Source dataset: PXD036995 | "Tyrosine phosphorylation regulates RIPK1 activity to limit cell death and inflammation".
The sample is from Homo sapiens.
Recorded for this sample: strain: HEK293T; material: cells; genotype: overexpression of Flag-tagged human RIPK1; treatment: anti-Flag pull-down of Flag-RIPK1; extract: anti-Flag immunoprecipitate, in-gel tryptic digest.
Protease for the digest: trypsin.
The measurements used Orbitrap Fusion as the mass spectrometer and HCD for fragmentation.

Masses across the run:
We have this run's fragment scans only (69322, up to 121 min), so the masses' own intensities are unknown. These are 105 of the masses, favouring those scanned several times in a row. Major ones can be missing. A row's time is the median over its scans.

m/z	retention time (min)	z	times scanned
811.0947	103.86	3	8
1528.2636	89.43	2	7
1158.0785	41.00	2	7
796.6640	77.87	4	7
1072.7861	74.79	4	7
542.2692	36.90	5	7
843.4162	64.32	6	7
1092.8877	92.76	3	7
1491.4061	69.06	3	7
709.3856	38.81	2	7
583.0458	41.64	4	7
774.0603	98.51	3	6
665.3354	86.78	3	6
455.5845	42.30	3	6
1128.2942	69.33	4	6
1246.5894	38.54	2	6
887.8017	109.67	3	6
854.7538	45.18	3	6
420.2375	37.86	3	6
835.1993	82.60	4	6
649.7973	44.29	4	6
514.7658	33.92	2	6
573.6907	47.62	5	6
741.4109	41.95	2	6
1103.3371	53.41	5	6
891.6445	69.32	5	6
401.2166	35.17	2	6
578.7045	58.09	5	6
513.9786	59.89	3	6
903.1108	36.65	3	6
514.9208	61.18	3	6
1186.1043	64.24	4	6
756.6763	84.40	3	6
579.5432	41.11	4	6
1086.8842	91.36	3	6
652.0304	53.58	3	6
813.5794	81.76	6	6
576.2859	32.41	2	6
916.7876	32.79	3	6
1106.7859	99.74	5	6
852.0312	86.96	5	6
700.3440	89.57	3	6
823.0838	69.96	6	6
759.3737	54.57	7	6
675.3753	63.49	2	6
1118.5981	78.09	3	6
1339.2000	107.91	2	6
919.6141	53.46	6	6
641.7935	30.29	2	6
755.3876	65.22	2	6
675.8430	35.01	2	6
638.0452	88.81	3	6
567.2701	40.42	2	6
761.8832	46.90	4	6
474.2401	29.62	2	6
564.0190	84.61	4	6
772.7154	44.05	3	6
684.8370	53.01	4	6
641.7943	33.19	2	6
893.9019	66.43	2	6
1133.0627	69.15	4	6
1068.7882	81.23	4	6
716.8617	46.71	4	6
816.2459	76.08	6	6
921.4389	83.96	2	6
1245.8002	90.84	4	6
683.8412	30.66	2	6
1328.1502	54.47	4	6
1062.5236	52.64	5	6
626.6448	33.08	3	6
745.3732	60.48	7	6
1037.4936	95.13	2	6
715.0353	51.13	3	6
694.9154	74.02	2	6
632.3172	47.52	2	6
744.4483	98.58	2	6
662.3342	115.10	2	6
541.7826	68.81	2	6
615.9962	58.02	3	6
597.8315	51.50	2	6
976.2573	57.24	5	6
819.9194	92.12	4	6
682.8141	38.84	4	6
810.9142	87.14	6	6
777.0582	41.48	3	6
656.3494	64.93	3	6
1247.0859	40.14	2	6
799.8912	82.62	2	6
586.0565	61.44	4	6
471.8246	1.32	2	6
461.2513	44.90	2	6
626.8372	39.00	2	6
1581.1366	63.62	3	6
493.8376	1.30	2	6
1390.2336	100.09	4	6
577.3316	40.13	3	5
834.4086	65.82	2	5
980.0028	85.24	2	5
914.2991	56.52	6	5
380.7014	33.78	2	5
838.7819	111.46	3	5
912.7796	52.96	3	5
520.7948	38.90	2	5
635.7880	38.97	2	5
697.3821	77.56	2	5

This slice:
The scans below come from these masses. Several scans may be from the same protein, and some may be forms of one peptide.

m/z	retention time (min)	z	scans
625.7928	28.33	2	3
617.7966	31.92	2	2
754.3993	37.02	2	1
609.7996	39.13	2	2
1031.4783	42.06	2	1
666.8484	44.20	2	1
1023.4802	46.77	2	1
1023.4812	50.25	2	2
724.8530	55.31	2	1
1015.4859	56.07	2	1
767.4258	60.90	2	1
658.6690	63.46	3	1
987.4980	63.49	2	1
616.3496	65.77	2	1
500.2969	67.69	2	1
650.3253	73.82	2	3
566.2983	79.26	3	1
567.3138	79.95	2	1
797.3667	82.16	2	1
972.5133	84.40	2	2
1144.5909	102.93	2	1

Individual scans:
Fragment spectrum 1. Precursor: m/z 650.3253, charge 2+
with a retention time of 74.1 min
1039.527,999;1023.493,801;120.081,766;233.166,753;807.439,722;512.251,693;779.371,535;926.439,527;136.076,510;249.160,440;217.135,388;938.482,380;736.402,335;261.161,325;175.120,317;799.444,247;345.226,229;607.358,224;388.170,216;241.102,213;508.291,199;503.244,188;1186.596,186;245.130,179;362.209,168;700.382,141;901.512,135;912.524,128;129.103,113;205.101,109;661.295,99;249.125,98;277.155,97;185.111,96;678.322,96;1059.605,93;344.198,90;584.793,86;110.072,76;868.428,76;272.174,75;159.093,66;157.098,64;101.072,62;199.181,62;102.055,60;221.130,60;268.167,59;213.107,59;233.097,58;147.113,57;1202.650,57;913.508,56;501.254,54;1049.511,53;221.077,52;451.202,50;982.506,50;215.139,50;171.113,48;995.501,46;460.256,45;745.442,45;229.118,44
Assigned peaks: {"120.081": "imm(F)", "136.076": "imm(Y)", "159.093": "imm(W)", "171.113": "internal AV", "175.120": "y1", "217.135": "internal PF-CO", "221.130": "internal FT-CO", "245.130": "internal PF", "249.125": "internal FT", "249.160": "a2", "277.155": "b2", "345.226": "y3", "460.256": "y4", "503.244": "y8-H2O^2+", "512.251": "y8^2+", "661.295": "y5-NH3", "678.322": "y5", "779.371": "y6", "926.439": "y7", "1023.493": "y8"}
Interpretation: LYPFTW[Dioxidation]DAVR
How sure: 90%
Close rivals: n/a
From: Maltose/maltodextrin-binding periplasmic protein (malE, P0AEX9, Escherichia coli)

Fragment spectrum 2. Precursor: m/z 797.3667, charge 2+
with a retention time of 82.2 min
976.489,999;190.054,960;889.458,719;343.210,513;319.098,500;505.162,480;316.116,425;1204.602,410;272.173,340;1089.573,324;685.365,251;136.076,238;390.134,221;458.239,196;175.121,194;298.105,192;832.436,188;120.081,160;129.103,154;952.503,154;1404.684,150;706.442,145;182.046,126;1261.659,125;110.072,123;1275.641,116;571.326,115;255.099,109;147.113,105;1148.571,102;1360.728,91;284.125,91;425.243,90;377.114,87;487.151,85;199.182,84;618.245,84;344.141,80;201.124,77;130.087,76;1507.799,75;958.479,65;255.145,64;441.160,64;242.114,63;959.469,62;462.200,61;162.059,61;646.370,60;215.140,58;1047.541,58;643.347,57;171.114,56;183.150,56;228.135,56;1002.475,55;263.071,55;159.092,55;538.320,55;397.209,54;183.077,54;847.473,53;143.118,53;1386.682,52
Assigned peaks: {"120.081": "imm(F)", "162.059": "a1", "175.121": "y1", "190.054": "b1", "201.124": "internal LS", "228.135": "internal NI", "255.099": "b2-CH4SO", "255.145": "y2-NH3", "272.173": "y2", "284.125": "internal DAP", "298.105": "internal EAD-H2O", "316.116": "internal EAD", "319.098": "b2", "343.210": "y3", "390.134": "b3", "397.209": "internal IDAP", "458.239": "y4", "487.151": "b4-H2O", "505.162": "b4", "571.326": "y5", "618.245": "b5", "685.365": "y6", "832.436": "y7", "889.458": "y8", "958.479": "y9-H2O", "959.469": "y9-NH3", "976.489": "y9", "1089.573": "y10", "1204.602": "y11", "1275.641": "y12", "1386.682": "y13-H2O", "1404.684": "y13"}
Interpretation: [Acetyl]-M[Oxidation]EADLSGFNIDAPR
How sure: 99%
Close rivals: n/a
From: Sideroflexin-2 (SFXN2, Q96NB2)

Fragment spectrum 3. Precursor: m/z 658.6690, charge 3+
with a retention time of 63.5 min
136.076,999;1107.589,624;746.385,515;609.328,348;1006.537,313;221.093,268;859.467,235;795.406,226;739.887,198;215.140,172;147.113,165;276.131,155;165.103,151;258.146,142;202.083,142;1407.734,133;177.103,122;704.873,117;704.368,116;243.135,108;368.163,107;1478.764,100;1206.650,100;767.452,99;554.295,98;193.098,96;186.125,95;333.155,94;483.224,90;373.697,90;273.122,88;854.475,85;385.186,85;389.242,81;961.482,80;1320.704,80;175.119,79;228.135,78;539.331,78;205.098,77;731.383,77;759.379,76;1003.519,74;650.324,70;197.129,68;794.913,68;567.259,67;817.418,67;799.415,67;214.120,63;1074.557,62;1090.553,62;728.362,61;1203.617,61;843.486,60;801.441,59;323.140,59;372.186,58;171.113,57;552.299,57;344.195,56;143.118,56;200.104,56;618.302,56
Assigned peaks: {"136.076": "imm(Y)", "147.113": "y1", "177.103": "internal GF-CO", "186.125": "internal NV-CO", "193.098": "a2", "200.104": "internal QA", "202.083": "internal SN", "205.098": "internal GF", "214.120": "internal NV", "215.140": "internal IE-CO", "221.093": "b2", "243.135": "internal IE", "258.146": "y2-H2O", "273.122": "internal ASN", "333.155": "internal GFQ", "368.163": "b3", "372.186": "internal ASNV", "373.697": "y6^2+", "389.242": "y3", "552.299": "y4", "554.295": "y9^2+", "567.259": "b5", "609.328": "y5", "704.368": "y12^2+", "704.873": "y12^2+ 13C", "731.383": "y13-NH3^2+", "739.887": "y13^2+", "746.385": "y6", "794.913": "y14-H2O^2+", "795.406": "y14-NH3^2+", "859.467": "y7", "1006.537": "y8", "1090.553": "y9-NH3", "1107.589": "y9", "1206.650": "y10", "1320.704": "y11", "1407.734": "y12", "1478.764": "y13"}
Interpretation: YGFQASNVTFIHGYIEK
How sure: 99%
Close rivals: n/a
From: Arsenite methyltransferase (AS3MT, Q9HBK9)

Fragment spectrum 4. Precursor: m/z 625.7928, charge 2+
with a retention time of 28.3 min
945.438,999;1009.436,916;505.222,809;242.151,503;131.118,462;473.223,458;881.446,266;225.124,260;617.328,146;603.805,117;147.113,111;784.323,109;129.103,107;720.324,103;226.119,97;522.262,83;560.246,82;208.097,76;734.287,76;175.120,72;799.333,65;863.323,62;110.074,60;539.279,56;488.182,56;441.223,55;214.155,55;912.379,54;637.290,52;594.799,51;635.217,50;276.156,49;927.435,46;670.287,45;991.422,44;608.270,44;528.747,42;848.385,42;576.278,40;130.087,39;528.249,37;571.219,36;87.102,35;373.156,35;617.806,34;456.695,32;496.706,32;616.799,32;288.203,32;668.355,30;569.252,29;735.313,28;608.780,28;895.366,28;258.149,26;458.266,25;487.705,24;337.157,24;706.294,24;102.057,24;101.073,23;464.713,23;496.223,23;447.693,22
Assigned peaks: {"129.103": "y1-H2O", "130.087": "y1-NH3", "147.113": "y1", "214.155": "a2", "225.124": "b2-NH3", "226.119": "internal QP", "242.151": "b2", "258.149": "y2-H2O", "276.156": "y2", "373.156": "internal PQM[Oxidation]", "447.693": "y7-H2O^2+", "456.695": "y7^2+", "458.266": "y4-CH4SO", "473.223": "y8-CH4SO^2+", "488.182": "internal PQM[Oxidation]D", "496.706": "y8-NH3^2+", "505.222": "y8^2+", "522.262": "y4", "560.246": "y9-H2O^2+", "569.252": "y9^2+", "635.217": "internal PQM[Oxidation]DM[Oxidation]", "637.290": "y5", "720.324": "y6-CH4SO", "734.287": "internal PQM[Oxidation]DM[Oxidation]V", "784.323": "y6", "848.385": "y7-CH4SO", "912.379": "y7", "945.438": "y8-CH4SO", "991.422": "y8-H2O", "1009.436": "y8"}
Interpretation: IQPQM[Oxidation]DM[Oxidation]VEK
How sure: 99%
Close rivals: n/a
From: Ketosamine-3-kinase (FN3KRP, Q9HA64)

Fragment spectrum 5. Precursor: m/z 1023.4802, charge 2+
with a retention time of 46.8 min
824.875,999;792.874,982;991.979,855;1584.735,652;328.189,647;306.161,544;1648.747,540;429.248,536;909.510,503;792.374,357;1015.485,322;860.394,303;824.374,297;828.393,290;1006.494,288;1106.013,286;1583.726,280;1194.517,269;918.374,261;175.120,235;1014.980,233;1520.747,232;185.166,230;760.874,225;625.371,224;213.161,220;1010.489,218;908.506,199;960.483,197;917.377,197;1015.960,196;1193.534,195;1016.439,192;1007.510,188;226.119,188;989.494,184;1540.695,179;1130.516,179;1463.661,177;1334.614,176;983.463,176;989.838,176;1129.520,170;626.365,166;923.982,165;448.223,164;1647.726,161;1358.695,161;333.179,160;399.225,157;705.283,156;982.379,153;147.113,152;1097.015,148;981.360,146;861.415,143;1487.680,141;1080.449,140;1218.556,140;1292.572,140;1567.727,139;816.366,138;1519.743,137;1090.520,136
Assigned peaks: {"175.120": "y1", "185.166": "a2", "213.161": "b2", "306.161": "y2", "328.189": "b3", "399.225": "b4", "705.283": "y5", "792.374": "y15-CH4SO^2+", "824.374": "y15^2+", "981.360": "y7", "1014.980": "precursor-NH3^2+", "1015.485": "precursor-NH3^2+ 13C", "1016.439": "y8-CH4SO", "1129.520": "y9-CH4SO", "1130.516": "y9-CH4SO 13C", "1193.534": "y9", "1292.572": "y10", "1583.726": "y15-CH4SO", "1647.726": "y15"}
Interpretation: VLDAPGGGSVLVM[Oxidation]EHM[Oxidation]DMR
How sure: 99%
Close rivals: n/a
From: Ketosamine-3-kinase (FN3KRP, Q9HA64)

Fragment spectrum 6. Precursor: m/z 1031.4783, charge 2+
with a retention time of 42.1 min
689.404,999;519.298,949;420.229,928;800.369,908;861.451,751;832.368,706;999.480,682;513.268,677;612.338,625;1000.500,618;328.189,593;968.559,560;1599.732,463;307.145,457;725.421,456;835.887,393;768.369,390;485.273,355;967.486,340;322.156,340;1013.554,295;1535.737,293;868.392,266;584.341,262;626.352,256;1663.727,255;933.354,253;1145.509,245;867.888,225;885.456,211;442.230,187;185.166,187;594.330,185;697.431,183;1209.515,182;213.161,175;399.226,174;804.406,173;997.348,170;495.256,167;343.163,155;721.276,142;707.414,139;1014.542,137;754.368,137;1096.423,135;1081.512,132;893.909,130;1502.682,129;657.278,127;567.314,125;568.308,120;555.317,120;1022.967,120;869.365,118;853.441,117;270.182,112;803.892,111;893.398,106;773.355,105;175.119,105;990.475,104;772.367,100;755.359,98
Assigned peaks: {"175.119": "y1", "185.166": "a2", "213.161": "b2", "328.189": "b3", "399.226": "b4", "721.276": "y5", "754.368": "b9", "800.369": "y15-CH4SO^2+", "832.368": "y15^2+", "835.887": "y16-CH4SO^2+", "853.441": "b10", "867.888": "y16^2+", "868.392": "y16^2+ 13C", "933.354": "y7-CH4SO", "997.348": "y7", "999.480": "precursor-CH4SO^2+", "1022.967": "precursor-NH3^2+", "1096.423": "y8", "1145.509": "y9-CH4SO", "1209.515": "y9", "1502.682": "y14-CH4SO", "1599.732": "y15-CH4SO", "1663.727": "y15"}
Interpretation: VLDAPGGGSVLVM[Oxidation]EHMDM[Dioxidation]R
How sure: 45%
Close rivals: VLDAPGGGSVLVM[Oxidation]EHM[Dioxidation]DMR, 45%
Same sequence; the site is what is uncertain.
From: Ketosamine-3-kinase (FN3KRP, Q9HA64)

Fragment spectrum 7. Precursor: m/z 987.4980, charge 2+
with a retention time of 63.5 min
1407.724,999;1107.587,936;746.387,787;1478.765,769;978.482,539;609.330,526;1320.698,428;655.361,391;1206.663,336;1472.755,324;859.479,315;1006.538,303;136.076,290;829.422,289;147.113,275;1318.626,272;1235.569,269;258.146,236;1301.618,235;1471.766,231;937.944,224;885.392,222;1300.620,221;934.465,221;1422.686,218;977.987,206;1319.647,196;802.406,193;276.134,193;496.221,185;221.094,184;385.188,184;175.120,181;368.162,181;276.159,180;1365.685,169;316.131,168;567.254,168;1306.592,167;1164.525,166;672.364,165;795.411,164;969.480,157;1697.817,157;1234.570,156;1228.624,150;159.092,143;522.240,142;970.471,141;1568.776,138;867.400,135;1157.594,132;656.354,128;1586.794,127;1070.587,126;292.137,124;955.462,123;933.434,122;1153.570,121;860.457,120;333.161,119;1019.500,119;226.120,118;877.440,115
The same neutral mass as scan 3, at another charge and at about the same time. The peaks in common include that scan's y6, y7, y8, y9, y10, y11, y12 and y13.
Assigned peaks: {"136.076": "imm(Y)", "147.113": "y1", "221.094": "b2", "258.146": "y2-H2O", "276.134": "internal FQ", "276.159": "y2", "368.162": "b3", "496.221": "b4", "567.254": "b5", "609.330": "y5", "746.387": "y6", "795.411": "y14-NH3^2+", "859.479": "y7", "867.400": "b8", "877.440": "y15^2+", "978.482": "precursor-H2O^2+", "1006.538": "y8", "1107.587": "y9", "1206.663": "y10", "1228.624": "b11", "1320.698": "y11", "1365.685": "b12", "1407.724": "y12", "1422.686": "b13", "1478.765": "y13"}
Interpretation: YGFQASNVTFIHGYIEK
How sure: 99%
Close rivals: n/a
From: Arsenite methyltransferase (AS3MT, Q9HBK9)

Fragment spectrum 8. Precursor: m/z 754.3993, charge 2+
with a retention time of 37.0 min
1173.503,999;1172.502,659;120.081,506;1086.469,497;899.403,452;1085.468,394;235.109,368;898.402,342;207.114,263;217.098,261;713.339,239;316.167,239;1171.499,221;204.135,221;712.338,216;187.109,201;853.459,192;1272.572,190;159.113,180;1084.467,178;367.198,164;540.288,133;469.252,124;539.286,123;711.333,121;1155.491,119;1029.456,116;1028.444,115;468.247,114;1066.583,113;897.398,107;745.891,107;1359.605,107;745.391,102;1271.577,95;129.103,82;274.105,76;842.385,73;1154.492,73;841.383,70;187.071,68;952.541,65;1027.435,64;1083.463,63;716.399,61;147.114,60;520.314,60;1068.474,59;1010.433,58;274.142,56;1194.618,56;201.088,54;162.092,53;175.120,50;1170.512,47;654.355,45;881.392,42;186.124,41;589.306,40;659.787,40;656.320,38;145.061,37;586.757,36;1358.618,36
Assigned peaks: {"175.120": "y1", "201.088": "b2", "589.306": "y10-NH3^2+", "654.355": "y11^2+", "716.399": "y6", "745.391": "precursor-H2O^2+", "745.891": "precursor-NH3^2+", "853.459": "y7", "1194.618": "y10"}
Interpretation: EALQNVHEEVALR
How sure: 90%
Close rivals: n/a
From: Arsenite methyltransferase (AS3MT, Q9HBK9)

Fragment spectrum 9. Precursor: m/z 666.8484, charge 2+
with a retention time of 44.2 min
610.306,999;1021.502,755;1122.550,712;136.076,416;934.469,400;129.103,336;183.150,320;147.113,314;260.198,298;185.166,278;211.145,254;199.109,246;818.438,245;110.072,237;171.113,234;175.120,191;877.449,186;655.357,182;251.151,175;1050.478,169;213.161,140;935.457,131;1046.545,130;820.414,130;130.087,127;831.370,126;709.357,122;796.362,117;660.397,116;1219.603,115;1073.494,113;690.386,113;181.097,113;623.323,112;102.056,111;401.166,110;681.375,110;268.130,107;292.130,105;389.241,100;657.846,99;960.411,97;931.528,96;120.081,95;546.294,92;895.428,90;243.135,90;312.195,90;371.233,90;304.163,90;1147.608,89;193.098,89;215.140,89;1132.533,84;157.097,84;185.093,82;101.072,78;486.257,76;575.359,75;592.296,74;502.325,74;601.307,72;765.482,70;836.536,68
Assigned peaks: {"102.056": "imm(E)", "129.103": "y1-H2O", "130.087": "y1-NH3", "147.113": "y1", "171.113": "internal PT-CO", "181.097": "internal PT-H2O", "183.150": "a2", "199.109": "internal PT", "211.145": "b2", "215.140": "internal LE-CO", "243.135": "internal LE", "260.198": "y2", "312.195": "b3", "371.233": "y3-H2O", "389.241": "y3", "502.325": "y4", "610.306": "y12^2+", "657.846": "precursor-H2O^2+", "660.397": "y6", "831.370": "b9", "877.449": "y8", "934.469": "y9", "1021.502": "y10", "1073.494": "b11", "1122.550": "y11", "1219.603": "y12"}
Interpretation: LPTSGGC[Carbamidomethyl]SALELK
How sure: 99%
Close rivals: n/a
From: Arsenite methyltransferase (AS3MT, Q9HBK9)

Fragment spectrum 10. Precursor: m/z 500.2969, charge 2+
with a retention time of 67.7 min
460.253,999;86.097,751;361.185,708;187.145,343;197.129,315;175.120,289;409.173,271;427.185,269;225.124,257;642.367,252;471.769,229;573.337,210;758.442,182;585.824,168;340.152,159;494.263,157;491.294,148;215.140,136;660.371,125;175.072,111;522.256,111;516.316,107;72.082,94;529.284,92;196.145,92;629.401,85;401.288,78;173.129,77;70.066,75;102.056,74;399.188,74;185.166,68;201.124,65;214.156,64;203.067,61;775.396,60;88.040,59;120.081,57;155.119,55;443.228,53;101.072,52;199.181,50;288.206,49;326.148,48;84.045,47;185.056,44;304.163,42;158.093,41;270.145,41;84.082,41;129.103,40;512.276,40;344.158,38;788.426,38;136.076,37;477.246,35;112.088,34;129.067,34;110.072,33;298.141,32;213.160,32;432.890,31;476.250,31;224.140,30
Assigned peaks: {"84.045": "imm(E-H2O)", "86.097": "imm(L/I)", "88.040": "imm(D)", "101.072": "a1", "102.056": "imm(E)", "112.088": "imm(R-NH3)", "158.093": "y1-NH3", "175.120": "y1", "214.156": "a2", "224.140": "b2-H2O", "225.124": "b2-NH3", "288.206": "y2", "401.288": "y3", "491.294": "precursor-H2O^2+", "516.316": "y4", "629.401": "y5", "758.442": "y6"}
Interpretation: QIELDLLR
How sure: 99%
Close rivals: n/a
From: TBC1 domain family member 2B (TBC1D2B, Q9UPU7)

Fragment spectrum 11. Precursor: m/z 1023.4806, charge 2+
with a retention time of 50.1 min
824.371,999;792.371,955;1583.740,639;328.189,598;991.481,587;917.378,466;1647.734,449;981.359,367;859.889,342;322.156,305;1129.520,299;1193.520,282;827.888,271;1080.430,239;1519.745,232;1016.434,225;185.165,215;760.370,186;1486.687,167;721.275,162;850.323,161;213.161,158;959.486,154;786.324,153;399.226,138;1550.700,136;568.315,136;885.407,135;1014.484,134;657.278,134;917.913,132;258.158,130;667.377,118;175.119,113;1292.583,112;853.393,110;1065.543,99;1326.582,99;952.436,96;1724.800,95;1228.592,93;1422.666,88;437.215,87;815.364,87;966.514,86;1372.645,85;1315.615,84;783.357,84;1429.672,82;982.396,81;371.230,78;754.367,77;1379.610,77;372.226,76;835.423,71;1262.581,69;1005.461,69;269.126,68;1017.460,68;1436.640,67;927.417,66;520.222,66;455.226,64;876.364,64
Same precursor as scan 5, but 3 min later. A modification may sit on another residue here, which would move the fragments between the two sites. Recurring here: that scan's b3, b4, y1, y7, y9, y10, y15 and y15^2+.
Assigned peaks: {"175.119": "y1", "185.165": "a2", "213.161": "b2", "258.158": "y2-CH4SO", "269.126": "internal PGGG", "322.156": "y2", "328.189": "b3", "371.230": "a4", "399.226": "b4", "455.226": "internal PGGGSV", "520.222": "y4-CH4SO", "657.278": "y5-CH4SO", "721.275": "y5", "754.367": "b9", "786.324": "y6-CH4SO", "792.371": "y15-CH4SO^2+", "815.364": "y15-H2O^2+", "824.371": "y15^2+", "827.888": "y16-CH4SO^2+", "835.423": "b10-H2O", "850.323": "y6", "859.889": "y16^2+", "927.417": "b18-H2O^2+", "966.514": "b11", "981.359": "y7", "991.481": "precursor-CH4SO^2+", "1014.484": "precursor-H2O^2+", "1016.434": "y8-CH4SO", "1080.430": "y8", "1129.520": "y9-CH4SO", "1193.520": "y9", "1228.592": "y10-CH4SO", "1292.583": "y10", "1315.615": "y11-CH4SO", "1372.645": "y12-CH4SO", "1379.610": "y11", "1436.640": "y12", "1486.687": "y14-CH4SO", "1550.700": "y14", "1583.740": "y15-CH4SO", "1647.734": "y15", "1724.800": "b17"}
Interpretation: VLDAPGGGSVLVMEHM[Oxidation]DM[Oxidation]R
How sure: 99%
Close rivals: n/a
From: Ketosamine-3-kinase (FN3KRP, Q9HA64)

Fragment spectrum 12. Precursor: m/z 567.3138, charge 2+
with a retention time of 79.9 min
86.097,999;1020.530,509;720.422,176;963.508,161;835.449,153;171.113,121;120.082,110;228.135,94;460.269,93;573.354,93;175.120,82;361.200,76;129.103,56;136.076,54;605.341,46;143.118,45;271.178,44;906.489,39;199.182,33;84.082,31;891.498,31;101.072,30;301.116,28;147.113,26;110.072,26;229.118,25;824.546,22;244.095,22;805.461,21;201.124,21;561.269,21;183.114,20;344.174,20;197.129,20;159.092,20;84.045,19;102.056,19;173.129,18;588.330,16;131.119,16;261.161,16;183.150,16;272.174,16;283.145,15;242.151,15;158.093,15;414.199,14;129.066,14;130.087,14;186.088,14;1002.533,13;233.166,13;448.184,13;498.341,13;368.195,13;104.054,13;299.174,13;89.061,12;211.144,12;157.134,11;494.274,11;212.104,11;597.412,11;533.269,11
Assigned peaks: {"86.097": "imm(L/I)", "101.072": "internal GA-CO", "120.082": "imm(F)", "129.066": "internal GA", "143.118": "a2", "158.093": "y1-NH3", "159.092": "imm(W)", "171.113": "b2", "175.120": "y1", "186.088": "internal GGA", "228.135": "b3", "233.166": "internal FL-CO", "244.095": "internal GAD", "261.161": "internal FL", "271.178": "a4", "299.174": "b4", "301.116": "internal GGAD", "344.174": "y2-NH3", "361.200": "y2", "414.199": "b5", "460.269": "y3", "561.269": "b6", "573.354": "y4", "720.422": "y5", "835.449": "y6", "906.489": "y7", "963.508": "y8", "1020.530": "y9"}
Interpretation: IGGADFLVWR
How sure: 99%
Close rivals: n/a
From: Inner nuclear membrane protein Man1 (LEMD3, Q9Y2U8)

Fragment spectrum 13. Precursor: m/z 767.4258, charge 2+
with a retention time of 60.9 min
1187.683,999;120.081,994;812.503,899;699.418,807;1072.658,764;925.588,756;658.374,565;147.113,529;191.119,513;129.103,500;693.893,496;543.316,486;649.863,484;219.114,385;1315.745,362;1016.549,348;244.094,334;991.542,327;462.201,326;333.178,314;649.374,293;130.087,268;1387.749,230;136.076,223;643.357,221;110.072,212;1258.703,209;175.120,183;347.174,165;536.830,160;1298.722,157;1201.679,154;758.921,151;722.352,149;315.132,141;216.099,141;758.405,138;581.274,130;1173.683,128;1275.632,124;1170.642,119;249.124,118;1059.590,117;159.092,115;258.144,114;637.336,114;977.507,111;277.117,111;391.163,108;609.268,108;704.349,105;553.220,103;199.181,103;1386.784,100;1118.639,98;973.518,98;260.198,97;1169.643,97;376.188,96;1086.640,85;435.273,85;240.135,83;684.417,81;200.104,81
Assigned peaks: {"120.081": "imm(F)", "129.103": "y1-H2O", "130.087": "y1-NH3", "147.113": "y1", "191.119": "a2", "200.104": "internal AQ", "216.099": "internal QD-CO", "219.114": "b2", "244.094": "internal QD", "258.144": "y2-H2O", "315.132": "internal AQD", "333.178": "y3", "347.174": "b3", "376.188": "internal DFL", "391.163": "internal QDF", "462.201": "b4", "536.830": "y9^2+", "543.316": "y5", "581.274": "a5", "609.268": "b5", "649.374": "y11-H2O^2+", "649.863": "y11-NH3^2+", "658.374": "y11^2+", "693.893": "y12^2+", "699.418": "y6", "704.349": "b6-H2O", "722.352": "b6", "758.921": "precursor-NH3^2+", "812.503": "y7", "925.588": "y8", "991.542": "b8", "1072.658": "y9", "1173.683": "a10", "1187.683": "y10", "1201.679": "b10", "1258.703": "b11", "1298.722": "y11-NH3", "1315.745": "y11", "1386.784": "y12", "1387.749": "b12"}
Interpretation: FAQDFLIRPIGEK
How sure: 99%
Close rivals: n/a
From: Arsenite methyltransferase (AS3MT, Q9HBK9)

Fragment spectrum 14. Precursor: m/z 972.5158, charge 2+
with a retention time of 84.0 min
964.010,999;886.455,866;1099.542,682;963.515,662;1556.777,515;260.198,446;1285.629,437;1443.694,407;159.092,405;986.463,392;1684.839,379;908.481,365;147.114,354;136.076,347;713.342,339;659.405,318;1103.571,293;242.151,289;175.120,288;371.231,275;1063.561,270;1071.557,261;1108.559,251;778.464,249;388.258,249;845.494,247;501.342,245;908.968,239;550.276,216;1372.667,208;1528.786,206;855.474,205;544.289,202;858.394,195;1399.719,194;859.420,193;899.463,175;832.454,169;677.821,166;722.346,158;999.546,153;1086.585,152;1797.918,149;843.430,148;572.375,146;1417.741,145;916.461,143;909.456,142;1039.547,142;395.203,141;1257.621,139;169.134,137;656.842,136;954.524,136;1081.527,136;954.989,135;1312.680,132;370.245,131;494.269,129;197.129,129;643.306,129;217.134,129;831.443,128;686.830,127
Assigned peaks: {"147.114": "y1", "159.092": "imm(W)", "242.151": "internal LQ", "260.198": "y2", "370.245": "y3-H2O", "371.231": "y3-NH3", "388.258": "y3", "501.342": "y4", "550.276": "b10^2+", "572.375": "y5", "643.306": "b11^2+", "659.405": "y6", "677.821": "b12-H2O^2+", "686.830": "b12^2+", "713.342": "b13-H2O^2+", "722.346": "b13^2+", "778.464": "y13^2+", "845.494": "y7", "855.474": "y15-H2O^2+", "858.394": "b8", "899.463": "b16^2+", "963.515": "precursor-H2O^2+", "964.010": "precursor-NH3^2+", "986.463": "b9", "1081.527": "b10-H2O", "1099.542": "b10", "1257.621": "a11", "1285.629": "b11", "1372.667": "b12", "1443.694": "b13", "1528.786": "a14", "1556.777": "b14", "1684.839": "b15", "1797.918": "b16"}
Interpretation: ESGDREALQLWSALQLK
How sure: 99%
Close rivals: n/a
From: Ketosamine-3-kinase (FN3KRP, Q9HA64)

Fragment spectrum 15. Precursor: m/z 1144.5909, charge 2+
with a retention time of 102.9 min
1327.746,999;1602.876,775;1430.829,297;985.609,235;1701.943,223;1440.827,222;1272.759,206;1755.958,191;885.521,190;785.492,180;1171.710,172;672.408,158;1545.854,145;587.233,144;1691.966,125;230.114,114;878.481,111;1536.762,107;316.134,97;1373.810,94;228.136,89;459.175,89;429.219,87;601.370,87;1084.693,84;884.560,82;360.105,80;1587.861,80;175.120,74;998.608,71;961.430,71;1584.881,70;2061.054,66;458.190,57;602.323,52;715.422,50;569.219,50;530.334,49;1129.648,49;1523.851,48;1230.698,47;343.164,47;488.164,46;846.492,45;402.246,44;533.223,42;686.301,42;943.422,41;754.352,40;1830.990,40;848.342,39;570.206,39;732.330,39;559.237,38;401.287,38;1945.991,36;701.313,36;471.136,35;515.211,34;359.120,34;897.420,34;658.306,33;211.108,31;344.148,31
Assigned peaks: no assignments
Interpretation: unidentified

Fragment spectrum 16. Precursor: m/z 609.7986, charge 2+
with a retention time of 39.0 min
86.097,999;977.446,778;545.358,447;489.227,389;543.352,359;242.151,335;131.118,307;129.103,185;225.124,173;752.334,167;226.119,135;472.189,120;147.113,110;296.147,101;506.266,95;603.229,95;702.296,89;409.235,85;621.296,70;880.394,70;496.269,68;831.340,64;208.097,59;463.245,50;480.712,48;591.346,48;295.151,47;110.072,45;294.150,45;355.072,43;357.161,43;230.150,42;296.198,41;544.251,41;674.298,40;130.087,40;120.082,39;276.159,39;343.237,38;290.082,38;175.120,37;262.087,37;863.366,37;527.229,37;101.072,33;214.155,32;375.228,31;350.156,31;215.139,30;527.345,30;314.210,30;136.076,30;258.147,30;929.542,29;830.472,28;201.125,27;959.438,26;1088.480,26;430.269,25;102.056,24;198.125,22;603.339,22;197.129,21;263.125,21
Relative to scan 4, this peptide measures about 31.99 Da lighter. The peaks in common include that scan's b2, y1 and y2. Shifted by that mass, divided by the ion's charge: scan 4's y6 to 752.334, y7 to 880.394, y8 to 977.446, y8^2+ to 489.227.
Assigned peaks: {"86.097": "imm(L/I)", "101.072": "imm(Q)", "102.056": "imm(E)", "129.103": "y1-H2O", "130.087": "y1-NH3", "147.113": "y1", "198.125": "internal QP-CO", "214.155": "a2", "225.124": "b2-NH3", "226.119": "internal QP", "242.151": "b2", "258.147": "y2-H2O", "276.159": "y2", "357.161": "internal PQM", "375.228": "y3", "472.189": "internal PQMD", "480.712": "y8-NH3^2+", "489.227": "y8^2+", "506.266": "y4", "544.251": "y9-H2O^2+", "603.229": "internal PQMDM", "621.296": "y5", "702.296": "internal PQMDMV", "752.334": "y6", "863.366": "y7-NH3", "880.394": "y7", "959.438": "y8-H2O", "977.446": "y8", "1088.480": "y9-NH3"}
Interpretation: IQPQMDMVEK
How sure: 99%
Close rivals: n/a
From: Ketosamine-3-kinase (FN3KRP, Q9HA64)

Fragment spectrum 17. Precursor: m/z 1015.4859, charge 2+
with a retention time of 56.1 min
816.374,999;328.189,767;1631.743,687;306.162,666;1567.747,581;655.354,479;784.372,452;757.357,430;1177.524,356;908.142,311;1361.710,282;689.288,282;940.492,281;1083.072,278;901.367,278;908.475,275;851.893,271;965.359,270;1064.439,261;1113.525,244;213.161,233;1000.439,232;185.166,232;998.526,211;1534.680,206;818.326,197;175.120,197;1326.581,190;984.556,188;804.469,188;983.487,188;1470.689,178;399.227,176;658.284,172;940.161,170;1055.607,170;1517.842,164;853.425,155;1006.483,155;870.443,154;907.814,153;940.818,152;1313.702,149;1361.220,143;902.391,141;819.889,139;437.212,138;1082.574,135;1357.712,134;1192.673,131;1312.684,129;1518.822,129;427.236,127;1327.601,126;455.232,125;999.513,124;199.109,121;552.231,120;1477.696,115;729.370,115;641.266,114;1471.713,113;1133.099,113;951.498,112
Relative to scan 5, this peptide measures about 15.99 Da lighter. Shared peaks include scan 5's b2, b3, b4, y1 and y2. Moved by the same mass, divided by the ion's charge: scan 5's y5 to 689.288, y7 to 965.359, y9 to 1177.524, y15 to 1631.743, y15^2+ to 816.374.
Assigned peaks: {"175.120": "y1", "185.166": "a2", "213.161": "b2", "306.162": "y2", "328.189": "b3", "399.227": "b4", "552.231": "y4", "689.288": "y5", "784.372": "y15-CH4SO^2+", "816.374": "y15^2+", "818.326": "y6", "819.889": "y16-CH4SO^2+", "851.893": "y16^2+", "901.367": "y7-CH4SO", "965.359": "y7", "983.487": "precursor-CH4SO^2+", "1000.439": "y8-CH4SO", "1006.483": "precursor-H2O^2+", "1064.439": "y8", "1113.525": "y9-CH4SO", "1177.524": "y9", "1470.689": "y14-CH4SO", "1534.680": "y14", "1567.747": "y15-CH4SO", "1631.743": "y15"}
Interpretation: VLDAPGGGSVLVM[Oxidation]EHMDMR
How sure: 99%
Close rivals: n/a
From: Ketosamine-3-kinase (FN3KRP, Q9HA64)

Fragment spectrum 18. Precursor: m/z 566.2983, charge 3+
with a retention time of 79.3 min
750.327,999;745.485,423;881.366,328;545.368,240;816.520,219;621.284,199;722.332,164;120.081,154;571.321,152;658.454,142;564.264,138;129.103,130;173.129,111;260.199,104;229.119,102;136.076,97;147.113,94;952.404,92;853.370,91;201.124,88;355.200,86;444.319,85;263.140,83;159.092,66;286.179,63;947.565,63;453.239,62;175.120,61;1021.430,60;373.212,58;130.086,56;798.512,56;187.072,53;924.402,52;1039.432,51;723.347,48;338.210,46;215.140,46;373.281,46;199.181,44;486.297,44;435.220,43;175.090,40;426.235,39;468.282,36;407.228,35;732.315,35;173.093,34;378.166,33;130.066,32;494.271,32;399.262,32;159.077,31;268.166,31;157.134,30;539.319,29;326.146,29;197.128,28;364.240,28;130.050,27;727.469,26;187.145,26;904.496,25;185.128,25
Assigned peaks: {"120.081": "imm(F)", "129.103": "y1-H2O", "130.086": "y1-NH3", "147.113": "y1", "157.134": "internal AI-CO", "159.077": "internal AS", "173.093": "internal TA", "173.129": "internal SL-CO", "185.128": "internal AI", "187.072": "internal EG", "187.145": "y3^2+", "197.128": "internal LT-H2O", "201.124": "internal SL", "215.140": "internal LT", "260.199": "y2", "268.166": "internal LTA-H2O", "286.179": "internal LTA", "364.240": "y7-H2O^2+", "373.212": "internal ASLT", "373.281": "y3", "399.262": "internal LTAI", "407.228": "a3", "435.220": "b3", "444.319": "y4", "545.368": "y5", "564.264": "b4", "621.284": "b5", "658.454": "y6", "722.332": "a6", "727.469": "y7-H2O", "732.315": "b6-H2O", "745.485": "y7", "750.327": "b6", "798.512": "y8-H2O", "816.520": "y8", "853.370": "a7", "881.366": "b7", "947.565": "y9", "952.404": "b8", "1021.430": "b9-H2O", "1039.432": "b9"}
Interpretation: RMFEGEMASLTAILK
How sure: 99%
Close rivals: n/a
From: Ketosamine-3-kinase (FN3KRP, Q9HA64)

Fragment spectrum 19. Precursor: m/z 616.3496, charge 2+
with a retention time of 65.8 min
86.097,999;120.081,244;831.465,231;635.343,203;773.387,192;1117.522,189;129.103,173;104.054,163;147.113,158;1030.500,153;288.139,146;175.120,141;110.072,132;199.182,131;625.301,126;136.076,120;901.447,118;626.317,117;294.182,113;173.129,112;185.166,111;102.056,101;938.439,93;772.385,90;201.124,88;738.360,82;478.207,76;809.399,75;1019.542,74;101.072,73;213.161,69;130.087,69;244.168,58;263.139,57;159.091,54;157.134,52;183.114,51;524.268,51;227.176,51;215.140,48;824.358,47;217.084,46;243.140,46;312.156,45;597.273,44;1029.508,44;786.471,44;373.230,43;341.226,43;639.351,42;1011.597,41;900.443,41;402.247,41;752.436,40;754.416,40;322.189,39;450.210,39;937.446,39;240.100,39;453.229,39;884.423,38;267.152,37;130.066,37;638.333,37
Assigned peaks: no assignments
Interpretation: no reliable match

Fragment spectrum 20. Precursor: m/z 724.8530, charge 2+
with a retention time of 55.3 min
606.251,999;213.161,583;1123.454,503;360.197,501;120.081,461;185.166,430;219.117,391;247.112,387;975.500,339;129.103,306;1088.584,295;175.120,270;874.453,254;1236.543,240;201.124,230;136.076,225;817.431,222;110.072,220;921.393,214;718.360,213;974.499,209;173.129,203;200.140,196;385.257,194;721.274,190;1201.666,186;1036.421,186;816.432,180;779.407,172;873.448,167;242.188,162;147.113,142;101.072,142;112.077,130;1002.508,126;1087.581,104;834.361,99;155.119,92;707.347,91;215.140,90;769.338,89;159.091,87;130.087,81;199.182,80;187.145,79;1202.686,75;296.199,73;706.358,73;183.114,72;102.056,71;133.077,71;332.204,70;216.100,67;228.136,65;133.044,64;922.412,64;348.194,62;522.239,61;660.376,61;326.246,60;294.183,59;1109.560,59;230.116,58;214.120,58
Assigned peaks: {"133.044": "imm(C(cam))", "175.120": "y1", "185.166": "a2", "213.161": "b2", "326.246": "b3", "606.251": "y4", "721.274": "y5", "834.361": "y6", "921.393": "y7", "1036.421": "y8", "1123.454": "y9", "1236.543": "y10"}
Interpretation: VLISDSLDPC[Propionamide]C[Carbamidomethyl]R
How sure: 75%
Close rivals: something unlisted, 25%
From: D-3-phosphoglycerate dehydrogenase (PHGDH, O43175), if the peptide is right

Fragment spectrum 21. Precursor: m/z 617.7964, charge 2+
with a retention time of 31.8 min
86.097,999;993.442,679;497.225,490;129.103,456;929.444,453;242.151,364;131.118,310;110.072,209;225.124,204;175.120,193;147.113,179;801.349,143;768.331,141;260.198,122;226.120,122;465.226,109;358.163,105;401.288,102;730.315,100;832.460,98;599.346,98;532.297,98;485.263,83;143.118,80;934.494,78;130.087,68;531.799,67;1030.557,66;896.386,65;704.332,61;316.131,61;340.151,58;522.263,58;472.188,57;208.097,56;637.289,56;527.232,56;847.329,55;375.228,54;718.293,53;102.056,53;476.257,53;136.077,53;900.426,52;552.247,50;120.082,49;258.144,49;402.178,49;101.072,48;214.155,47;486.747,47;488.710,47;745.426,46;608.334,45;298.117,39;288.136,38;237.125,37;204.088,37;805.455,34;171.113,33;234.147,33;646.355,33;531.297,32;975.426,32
Compared with scan 4, the neutral mass is about 15.99 Da lighter. Shared peaks include that scan's b2, y1, y4 and y5. Shifted by that mass, divided by the ion's charge: scan 4's y6 to 768.331, y7 to 896.386, y8 to 993.442, y8^2+ to 497.225.
Assigned peaks: {"86.097": "imm(L/I)", "101.072": "imm(Q)", "102.056": "imm(E)", "129.103": "y1-H2O", "130.087": "y1-NH3", "147.113": "y1", "214.155": "a2", "225.124": "b2-NH3", "226.120": "internal QP", "242.151": "b2", "258.144": "y2-H2O", "375.228": "y3", "465.226": "y8-CH4SO^2+", "472.188": "internal PQMD", "488.710": "y8-NH3^2+", "497.225": "y8^2+", "522.263": "y4", "552.247": "y9-H2O^2+", "637.289": "y5", "704.332": "y6-CH4SO", "718.293": "internal PQMDM[Oxidation]V", "768.331": "y6", "896.386": "y7", "929.444": "y8-CH4SO", "975.426": "y8-H2O", "993.442": "y8"}
Interpretation: IQPQMDM[Oxidation]VEK
How sure: 99%
Close rivals: n/a
From: Ketosamine-3-kinase (FN3KRP, Q9HA64)

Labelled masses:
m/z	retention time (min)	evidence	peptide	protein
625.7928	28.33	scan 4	IQPQM[Oxidation]DM[Oxidation]VEK	FN3KRP
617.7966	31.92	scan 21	IQPQMDM[Oxidation]VEK	FN3KRP
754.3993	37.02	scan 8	EALQNVHEEVALR	AS3MT
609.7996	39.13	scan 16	IQPQMDMVEK	FN3KRP
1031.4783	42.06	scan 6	VLDAPGGGSVLVM[Oxidation]EHMDM[Dioxidation]R (site uncertain)	FN3KRP
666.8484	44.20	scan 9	LPTSGGC[Carbamidomethyl]SALELK	AS3MT
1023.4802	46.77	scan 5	VLDAPGGGSVLVM[Oxidation]EHM[Oxidation]DMR	FN3KRP
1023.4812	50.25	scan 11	VLDAPGGGSVLVMEHM[Oxidation]DM[Oxidation]R	FN3KRP
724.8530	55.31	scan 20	VLISDSLDPC[Propionamide]C[Carbamidomethyl]R (uncertain)	PHGDH, if the peptide is right
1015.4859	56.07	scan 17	VLDAPGGGSVLVM[Oxidation]EHMDMR	FN3KRP
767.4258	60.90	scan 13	FAQDFLIRPIGEK	AS3MT
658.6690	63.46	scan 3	YGFQASNVTFIHGYIEK	AS3MT
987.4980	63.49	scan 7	YGFQASNVTFIHGYIEK	AS3MT
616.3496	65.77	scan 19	unknown	-
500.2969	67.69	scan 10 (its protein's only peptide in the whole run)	QIELDLLR	TBC1D2B (rests on one peptide)
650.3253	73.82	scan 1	LYPFTW[Dioxidation]DAVR	malE
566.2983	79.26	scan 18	RMFEGEMASLTAILK	FN3KRP
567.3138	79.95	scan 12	IGGADFLVWR	LEMD3
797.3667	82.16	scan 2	[Acetyl]-M[Oxidation]EADLSGFNIDAPR	SFXN2
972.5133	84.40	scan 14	ESGDREALQLWSALQLK	FN3KRP
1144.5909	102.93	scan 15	unknown	-

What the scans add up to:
- Scans 3, 7, 8, 9 and 13: 4 peptides of Arsenite methyltransferase (AS3MT, Q9HBK9). These scans cover residues 45-57, 122-138 and 315-340 of its 375 residues.
- Scans 4, 5, 6, 11, 14, 16, 17, 18 and 21: 4 peptides of Ketosamine-3-kinase (FN3KRP, Q9HA64). These scans cover residues 50-64, 76-94 and 173-199 of its 309 residues.